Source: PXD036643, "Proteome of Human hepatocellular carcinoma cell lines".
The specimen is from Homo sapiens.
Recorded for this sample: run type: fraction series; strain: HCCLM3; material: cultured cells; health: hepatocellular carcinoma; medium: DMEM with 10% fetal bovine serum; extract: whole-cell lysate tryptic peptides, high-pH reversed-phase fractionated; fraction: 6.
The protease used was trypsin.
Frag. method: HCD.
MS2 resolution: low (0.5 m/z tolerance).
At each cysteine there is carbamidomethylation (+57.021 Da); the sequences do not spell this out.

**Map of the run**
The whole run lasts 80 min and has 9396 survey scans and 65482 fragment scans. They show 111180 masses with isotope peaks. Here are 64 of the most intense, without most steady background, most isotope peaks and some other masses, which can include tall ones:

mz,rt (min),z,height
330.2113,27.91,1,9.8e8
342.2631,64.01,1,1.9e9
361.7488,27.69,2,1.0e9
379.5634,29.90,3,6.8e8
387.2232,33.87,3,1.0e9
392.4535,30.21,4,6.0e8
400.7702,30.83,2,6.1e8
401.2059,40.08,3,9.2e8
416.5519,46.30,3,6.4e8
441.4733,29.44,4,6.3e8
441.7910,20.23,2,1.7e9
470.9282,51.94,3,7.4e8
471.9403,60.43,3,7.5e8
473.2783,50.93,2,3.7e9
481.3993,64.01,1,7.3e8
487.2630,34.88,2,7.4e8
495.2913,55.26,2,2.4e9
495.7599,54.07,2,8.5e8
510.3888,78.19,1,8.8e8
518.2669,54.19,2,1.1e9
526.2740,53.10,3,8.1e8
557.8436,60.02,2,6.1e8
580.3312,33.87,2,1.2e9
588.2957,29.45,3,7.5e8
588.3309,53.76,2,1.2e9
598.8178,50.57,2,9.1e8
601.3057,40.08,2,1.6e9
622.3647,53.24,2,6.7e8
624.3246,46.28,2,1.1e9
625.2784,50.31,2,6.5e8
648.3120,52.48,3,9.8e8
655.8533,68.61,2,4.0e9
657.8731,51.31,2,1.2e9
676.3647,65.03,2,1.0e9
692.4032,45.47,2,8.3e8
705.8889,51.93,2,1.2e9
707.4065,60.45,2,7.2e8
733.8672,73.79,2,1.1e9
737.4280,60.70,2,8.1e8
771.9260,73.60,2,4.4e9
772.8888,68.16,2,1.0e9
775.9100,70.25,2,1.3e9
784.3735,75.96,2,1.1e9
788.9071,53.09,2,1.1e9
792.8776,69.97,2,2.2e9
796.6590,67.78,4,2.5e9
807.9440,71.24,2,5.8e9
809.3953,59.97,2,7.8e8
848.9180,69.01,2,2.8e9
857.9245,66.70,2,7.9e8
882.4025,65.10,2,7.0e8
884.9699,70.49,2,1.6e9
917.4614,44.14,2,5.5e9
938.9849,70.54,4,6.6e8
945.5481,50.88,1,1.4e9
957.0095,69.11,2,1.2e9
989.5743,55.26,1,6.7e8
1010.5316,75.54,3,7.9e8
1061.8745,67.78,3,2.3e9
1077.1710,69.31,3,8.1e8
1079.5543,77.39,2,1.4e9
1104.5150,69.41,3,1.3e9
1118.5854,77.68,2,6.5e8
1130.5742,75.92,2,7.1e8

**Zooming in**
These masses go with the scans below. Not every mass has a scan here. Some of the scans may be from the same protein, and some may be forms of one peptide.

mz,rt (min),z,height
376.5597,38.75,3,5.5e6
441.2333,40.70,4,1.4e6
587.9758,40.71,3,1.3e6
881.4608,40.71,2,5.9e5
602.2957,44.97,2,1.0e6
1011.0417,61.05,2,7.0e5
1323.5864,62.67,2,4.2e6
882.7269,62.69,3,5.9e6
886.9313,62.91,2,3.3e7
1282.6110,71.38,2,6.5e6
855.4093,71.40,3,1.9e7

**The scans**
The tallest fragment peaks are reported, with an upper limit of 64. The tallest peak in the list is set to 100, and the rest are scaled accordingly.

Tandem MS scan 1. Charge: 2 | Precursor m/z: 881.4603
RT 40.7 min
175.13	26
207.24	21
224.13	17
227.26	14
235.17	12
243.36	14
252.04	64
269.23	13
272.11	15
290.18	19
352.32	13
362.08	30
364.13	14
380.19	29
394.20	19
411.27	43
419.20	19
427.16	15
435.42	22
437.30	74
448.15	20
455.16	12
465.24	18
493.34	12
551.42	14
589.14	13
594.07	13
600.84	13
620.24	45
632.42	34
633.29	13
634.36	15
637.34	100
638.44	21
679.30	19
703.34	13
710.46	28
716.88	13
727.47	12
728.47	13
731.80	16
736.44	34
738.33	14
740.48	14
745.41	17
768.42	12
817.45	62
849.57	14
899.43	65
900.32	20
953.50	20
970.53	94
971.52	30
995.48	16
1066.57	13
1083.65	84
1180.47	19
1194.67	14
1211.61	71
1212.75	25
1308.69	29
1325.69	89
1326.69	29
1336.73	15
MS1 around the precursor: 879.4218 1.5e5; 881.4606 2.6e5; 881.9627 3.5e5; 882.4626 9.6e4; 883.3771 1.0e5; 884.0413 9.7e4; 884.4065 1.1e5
Ion assignments: 175.13 [y1 +R], 411.27 [y3 +HV], 637.34 [y5 +PE], 736.44 [y6 +V], 899.43 [y7 +Y], 970.53 [y8 +A], 1083.65 [y9 +I], 1211.61 [y10 +Q], 1325.69 [y11 +N], 731.80 [y12(2+) +H], 437.30 [b3 +LWH], 551.42 [b4 +N], 679.30 [b5 +Q], 394.20 [y3-17], 953.50 [y8-17], 1066.57 [y9-17], 1308.69 [y11-17], 419.20 [b3-18], 272.11 [a2], 1194.67 [y10-17 or a10], 638.44 [y5 13C], 900.32 [y7 13C], 971.52 [y8 13C], 1212.75 [y10 13C], 1326.69 [y11 13C]
Peptide call: LWHNQIAYVPEHVR 0.99
Protein: Volume-regulated anion channel subunit LRRC8E (LRRC8E, Q6NSJ5)

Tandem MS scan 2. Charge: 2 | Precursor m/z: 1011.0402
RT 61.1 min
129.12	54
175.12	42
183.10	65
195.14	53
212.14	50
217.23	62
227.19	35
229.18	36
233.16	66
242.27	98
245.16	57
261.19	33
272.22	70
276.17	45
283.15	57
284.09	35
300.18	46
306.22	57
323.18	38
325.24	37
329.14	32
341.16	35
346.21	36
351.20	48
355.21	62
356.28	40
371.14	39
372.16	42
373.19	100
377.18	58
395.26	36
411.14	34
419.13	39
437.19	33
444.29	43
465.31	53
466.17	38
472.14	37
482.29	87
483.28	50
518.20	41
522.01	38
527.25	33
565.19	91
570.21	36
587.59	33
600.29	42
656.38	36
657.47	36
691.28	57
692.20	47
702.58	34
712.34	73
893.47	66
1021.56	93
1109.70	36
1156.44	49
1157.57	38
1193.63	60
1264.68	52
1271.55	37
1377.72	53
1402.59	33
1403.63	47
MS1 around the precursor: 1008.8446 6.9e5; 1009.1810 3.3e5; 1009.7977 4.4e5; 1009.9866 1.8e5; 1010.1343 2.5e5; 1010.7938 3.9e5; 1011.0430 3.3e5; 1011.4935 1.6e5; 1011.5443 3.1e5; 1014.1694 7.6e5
Ion assignments: 175.12 [y1 +R], 482.29 [y4 +PPL], 893.47 [y8], 1021.56 [y9 +Q], 1193.63 [y11 +GD], 1264.68 [y12 +A], 1377.72 [y13 +L], 245.16 [b2 +PF], 373.19 [b3 +Q], 472.14 [b4 +V], 355.21 [b3-18]
Peptide call: PFQVTALAGDQPSVQPPLR 0.99
Protein: Filamin-A (FLNA, P21333)

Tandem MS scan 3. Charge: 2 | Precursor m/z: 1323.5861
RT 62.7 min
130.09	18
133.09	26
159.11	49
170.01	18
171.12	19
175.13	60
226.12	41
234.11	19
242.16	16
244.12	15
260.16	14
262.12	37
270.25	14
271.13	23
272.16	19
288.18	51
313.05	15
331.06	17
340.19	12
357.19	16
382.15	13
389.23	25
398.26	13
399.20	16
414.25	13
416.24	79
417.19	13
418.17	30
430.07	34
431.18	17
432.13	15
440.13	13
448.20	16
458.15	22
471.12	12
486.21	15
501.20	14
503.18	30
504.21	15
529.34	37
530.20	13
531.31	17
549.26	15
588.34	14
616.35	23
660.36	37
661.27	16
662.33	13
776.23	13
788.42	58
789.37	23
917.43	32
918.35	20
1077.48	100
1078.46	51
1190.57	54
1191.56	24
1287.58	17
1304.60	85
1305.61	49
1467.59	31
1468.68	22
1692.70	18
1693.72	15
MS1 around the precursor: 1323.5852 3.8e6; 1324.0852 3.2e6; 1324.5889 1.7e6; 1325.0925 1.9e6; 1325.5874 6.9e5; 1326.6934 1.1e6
Ion assignments: 175.13 [y1 +R], 288.18 [y2 +I], 416.24 [y3 +Q], 529.34 [y4 +I], 660.36 [y5 +M], 788.42 [y6 +Q], 917.43 [y7 +E], 1077.48 [y8 +C], 1190.57 [y9 +I], 1304.60 [y10 +N], 1467.59 [y11 +Y], 1692.70 [y13 +PQ], 448.20 [b3 +WTC], 549.26 [b4 +T], 398.26 [y3-18], 399.20 [y3-17], 1287.58 [y10-17], 430.07 [b3-18], 531.31 [b4-18], 260.16 [a2], 270.25 [y2-18 or b2-18], 271.13 [y2-17 or b2-17], 417.19 [y3 13C], 530.20 [y4 13C], 661.27 [y5 13C], 789.37 [y6 13C], 918.35 [y7 13C], 1078.46 [y8 13C], 1191.56 [y9 13C], 1305.61 [y10 13C], 1468.68 [y11 13C], 1693.72 [y13 13C]
Peptide call: WTCTSSGSSPQYNICEQMIQIR 0.99
Protein: Cytoplasmic FMR1-interacting protein 1 (CYFIP1, Q7L576)

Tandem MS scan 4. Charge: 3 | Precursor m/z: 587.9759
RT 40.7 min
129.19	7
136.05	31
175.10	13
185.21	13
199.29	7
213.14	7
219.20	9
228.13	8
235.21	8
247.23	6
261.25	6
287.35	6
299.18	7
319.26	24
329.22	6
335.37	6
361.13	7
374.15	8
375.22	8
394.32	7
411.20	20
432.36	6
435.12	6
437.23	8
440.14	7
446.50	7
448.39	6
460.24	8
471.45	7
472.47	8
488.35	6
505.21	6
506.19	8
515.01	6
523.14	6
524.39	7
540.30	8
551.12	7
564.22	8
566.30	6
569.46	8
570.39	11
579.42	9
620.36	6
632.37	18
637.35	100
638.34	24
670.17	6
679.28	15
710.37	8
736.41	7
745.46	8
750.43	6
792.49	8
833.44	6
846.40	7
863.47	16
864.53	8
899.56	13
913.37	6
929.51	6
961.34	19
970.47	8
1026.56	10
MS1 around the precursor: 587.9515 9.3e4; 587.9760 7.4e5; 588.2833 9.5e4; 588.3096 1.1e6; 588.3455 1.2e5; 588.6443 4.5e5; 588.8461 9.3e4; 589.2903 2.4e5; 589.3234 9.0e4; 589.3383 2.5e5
The same neutral mass as scan 1, in a different charge state and at about the same time. Recurring here: that scan's b3, b5, y1, y3, y5, y6, y7 and y8.
Ion assignments: 175.10 [y1 +R], 411.20 [y3 +HV], 540.30 [y4 +E], 637.35 [y5 +P], 319.26 [y5(2+)], 736.41 [y6 +V], 899.56 [y7 +Y], 970.47 [y8 +A], 437.23 [b3 +LWH], 219.20 [b3(2+)], 679.28 [b5 +NQ], 792.49 [b6 +I], 863.47 [b7 +A], 432.36 [b7(2+)], 1026.56 [b8 +Y], 620.36 [y5-17], 846.40 [b7-17], 136.05 [imm. Y], 638.34 [y5 13C], 864.53 [b7 13C]
Peptide call: LWHNQIAYVPEHVR 0.99
Protein: Volume-regulated anion channel subunit LRRC8E (LRRC8E, Q6NSJ5)

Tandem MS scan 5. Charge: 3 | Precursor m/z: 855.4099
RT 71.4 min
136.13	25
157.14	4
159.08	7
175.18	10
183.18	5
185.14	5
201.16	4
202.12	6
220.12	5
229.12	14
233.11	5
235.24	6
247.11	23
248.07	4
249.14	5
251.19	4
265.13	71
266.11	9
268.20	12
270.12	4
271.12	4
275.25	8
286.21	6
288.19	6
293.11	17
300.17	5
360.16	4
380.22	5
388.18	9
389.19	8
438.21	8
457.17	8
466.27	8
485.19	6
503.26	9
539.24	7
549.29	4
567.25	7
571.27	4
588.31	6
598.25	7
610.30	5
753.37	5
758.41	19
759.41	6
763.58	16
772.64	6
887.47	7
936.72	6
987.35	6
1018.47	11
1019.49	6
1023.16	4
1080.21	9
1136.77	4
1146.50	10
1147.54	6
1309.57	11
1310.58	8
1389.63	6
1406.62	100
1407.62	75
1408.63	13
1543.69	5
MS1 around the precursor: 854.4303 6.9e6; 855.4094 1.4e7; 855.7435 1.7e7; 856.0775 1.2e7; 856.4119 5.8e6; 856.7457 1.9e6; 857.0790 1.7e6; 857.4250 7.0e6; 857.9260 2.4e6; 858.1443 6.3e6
Ion assignments: 175.18 [y1 +R], 288.19 [y2 +L], 588.31 [y4 +NW], 758.41 [y6 +GL], 887.47 [y7 +E], 1018.47 [y8 +M], 1146.50 [y9 +Q], 1309.57 [y10 +Y], 1406.62 [y11 +P], 1543.69 [y12 +H], 772.64 [y12(2+)], 936.72 [y16(2+)], 1080.21 [y19(2+) +DAT], 1136.77 [y20(2+) +L], 293.11 [b2 +EY], 157.14 [y1-18], 270.12 [y2-18], 457.17 [y3-17], 1389.63 [y11-17], 763.58 [y12-18(2+)], 388.18 [b3-18], 503.26 [b4-18], 265.13 [a2], 136.13 [imm. Y], 159.08 [imm. W], 759.41 [y6 13C], 1019.49 [y8 13C], 1147.54 [y9 13C], 1310.58 [y10 13C], 1407.62 [y11 13C]
Peptide call: EYLDATGGTLHPYQMEGLNWLR 0.99
Protein: Chromodomain-helicase-DNA-binding protein 4 (CHD4, Q14839)

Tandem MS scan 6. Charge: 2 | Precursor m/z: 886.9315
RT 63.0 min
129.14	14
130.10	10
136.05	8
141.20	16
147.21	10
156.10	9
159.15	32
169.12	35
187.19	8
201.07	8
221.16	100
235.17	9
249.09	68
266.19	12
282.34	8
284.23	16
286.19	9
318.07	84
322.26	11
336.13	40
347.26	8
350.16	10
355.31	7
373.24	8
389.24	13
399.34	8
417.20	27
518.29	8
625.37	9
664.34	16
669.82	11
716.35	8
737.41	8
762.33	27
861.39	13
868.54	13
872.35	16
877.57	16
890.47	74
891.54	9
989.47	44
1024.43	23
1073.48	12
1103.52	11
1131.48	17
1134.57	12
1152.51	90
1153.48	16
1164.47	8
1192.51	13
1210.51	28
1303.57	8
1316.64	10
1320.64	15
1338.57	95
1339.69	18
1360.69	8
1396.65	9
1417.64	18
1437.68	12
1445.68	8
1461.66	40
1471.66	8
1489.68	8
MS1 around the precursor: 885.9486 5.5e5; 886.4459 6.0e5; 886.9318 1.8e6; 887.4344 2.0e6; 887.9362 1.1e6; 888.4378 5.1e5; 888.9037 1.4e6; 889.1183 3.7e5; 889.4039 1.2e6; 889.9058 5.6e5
Ion assignments: 147.21 [y1 +K], 284.23 [y2 +H], 890.47 [y8], 989.47 [y9 +V], 1152.51 [y10 +Y], 1338.57 [y11 +W], 669.82 [y11(2+)], 1437.68 [y12 +V], 249.09 [b2 +TF], 336.13 [b3 +S], 1131.48 [b9], 1489.68 [b13], 129.14 [y1-18], 266.19 [y2-18], 625.37 [y6-17], 872.35 [y8-18], 1134.57 [y10-18], 1320.64 [y11-18], 318.07 [b3-18], 417.20 [b4-18], 1471.66 [b13-18], 221.16 [a2], 1103.52 [a9], 1303.57 [a11], 1360.69 [a12], 1461.66 [a13], 136.05 [imm. Y], 159.15 [imm. W], 891.54 [y8 13C], 1153.48 [y10 13C], 1339.69 [y11 13C]
Peptide call: TFSVWYVPEVTGTHK, carrying a sodium ion in place of a proton (+21.982 Da) at an undetermined site 0.90
Protein: Filamin-A (FLNA, P21333)

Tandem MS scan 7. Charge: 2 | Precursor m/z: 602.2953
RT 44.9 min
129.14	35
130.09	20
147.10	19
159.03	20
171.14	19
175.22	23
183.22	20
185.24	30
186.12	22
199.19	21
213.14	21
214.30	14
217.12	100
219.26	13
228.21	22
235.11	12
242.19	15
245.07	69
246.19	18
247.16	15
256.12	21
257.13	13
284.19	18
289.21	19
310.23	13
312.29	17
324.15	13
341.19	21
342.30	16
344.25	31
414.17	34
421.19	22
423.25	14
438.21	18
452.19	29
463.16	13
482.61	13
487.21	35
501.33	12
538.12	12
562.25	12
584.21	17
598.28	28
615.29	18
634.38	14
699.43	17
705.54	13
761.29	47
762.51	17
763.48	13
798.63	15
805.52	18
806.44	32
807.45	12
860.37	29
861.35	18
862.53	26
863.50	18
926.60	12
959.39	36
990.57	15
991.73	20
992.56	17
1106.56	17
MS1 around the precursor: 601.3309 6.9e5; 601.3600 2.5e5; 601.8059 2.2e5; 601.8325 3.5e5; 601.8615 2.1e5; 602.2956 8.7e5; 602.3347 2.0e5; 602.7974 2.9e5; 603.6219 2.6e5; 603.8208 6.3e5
Ion assignments: 147.10 [y1 +K], 310.23 [y2 +Y], 438.21 [y3 +Q], 598.28 [y4 +C], 761.29 [y5 +Y], 860.37 [y6 +V], 959.39 [y7 +V], 1106.56 [y8 +F], 245.07 [b2 +PF], 344.25 [b3 +V], 129.14 [y1-18], 421.19 [y3-17], 217.12 [a2], 861.35 [y6 13C]
Peptide call: PFVVYCQYK 0.99
Protein: tRNA (adenine(58)-N(1))-methyltransferase non-catalytic subunit TRM6 (TRMT6, Q9UJA5)

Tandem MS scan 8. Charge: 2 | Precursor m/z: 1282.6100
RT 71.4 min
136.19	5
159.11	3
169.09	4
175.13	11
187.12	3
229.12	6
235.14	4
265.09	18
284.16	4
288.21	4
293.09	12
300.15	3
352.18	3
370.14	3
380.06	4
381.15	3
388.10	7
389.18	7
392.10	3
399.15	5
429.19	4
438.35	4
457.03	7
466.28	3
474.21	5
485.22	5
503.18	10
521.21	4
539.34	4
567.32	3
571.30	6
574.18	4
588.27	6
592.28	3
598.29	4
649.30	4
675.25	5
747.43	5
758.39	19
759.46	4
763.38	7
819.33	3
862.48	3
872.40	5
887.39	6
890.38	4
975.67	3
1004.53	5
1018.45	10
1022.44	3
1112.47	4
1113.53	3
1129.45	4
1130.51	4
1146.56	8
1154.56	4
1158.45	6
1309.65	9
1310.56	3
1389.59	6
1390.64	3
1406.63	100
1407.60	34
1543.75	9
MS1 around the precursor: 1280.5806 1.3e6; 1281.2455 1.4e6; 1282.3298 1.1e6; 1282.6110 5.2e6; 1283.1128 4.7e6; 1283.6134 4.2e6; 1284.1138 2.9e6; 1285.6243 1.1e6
Same neutral mass as scan 5, at another charge and at about the same time. Shared peaks include that scan's y4, y6, y7, y8, y9, y10, y11 and y12.
Ion assignments: 175.13 [y1 +R], 288.21 [y2 +L], 474.21 [y3 +W], 588.27 [y4 +N], 758.39 [y6 +GL], 887.39 [y7 +E], 1018.45 [y8 +M], 1146.56 [y9 +Q], 1309.65 [y10 +Y], 1406.63 [y11 +P], 1543.75 [y12 +H], 1022.44 [y18(2+)], 293.09 [b2 +EY], 521.21 [b4 +LD], 592.28 [b5 +A], 1158.45 [b11], 571.30 [y4-17], 1129.45 [y9-17], 1389.59 [y11-17], 388.10 [b3-18], 503.18 [b4-18], 574.18 [b5-18], 675.25 [b6-18], 890.38 [b9-18], 265.09 [a2], 159.11 [imm. W], 759.46 [y6 13C], 1310.56 [y10 13C], 1407.60 [y11 13C]
Peptide call: EYLDATGGTLHPYQMEGLNWLR 0.99
Protein: Chromodomain-helicase-DNA-binding protein 4 (CHD4, Q14839)

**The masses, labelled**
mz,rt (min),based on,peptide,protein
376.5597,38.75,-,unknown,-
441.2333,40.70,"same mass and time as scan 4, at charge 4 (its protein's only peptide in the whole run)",LWHNQIAYVPEHVR,LRRC8E (rests on one peptide)
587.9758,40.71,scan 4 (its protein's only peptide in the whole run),LWHNQIAYVPEHVR,LRRC8E (rests on one peptide)
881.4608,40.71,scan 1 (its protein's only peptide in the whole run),LWHNQIAYVPEHVR,LRRC8E (rests on one peptide)
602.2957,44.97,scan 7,PFVVYCQYK,TRMT6
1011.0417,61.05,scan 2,PFQVTALAGDQPSVQPPLR,FLNA
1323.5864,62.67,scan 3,WTCTSSGSSPQYNICEQMIQIR,CYFIP1
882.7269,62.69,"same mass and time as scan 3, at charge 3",WTCTSSGSSPQYNICEQMIQIR,CYFIP1
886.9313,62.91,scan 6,TFSVWYVPEVTGTHK + a sodium ion in place of a proton (+21.982 Da) (site open),FLNA
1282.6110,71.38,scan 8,EYLDATGGTLHPYQMEGLNWLR,CHD4
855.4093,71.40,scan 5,EYLDATGGTLHPYQMEGLNWLR,CHD4

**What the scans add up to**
- Scans 2 and 6: 2 peptides of Filamin-A (FLNA, P21333). These scans cover residues 341-355 and 1735-1753 of its 2647 residues.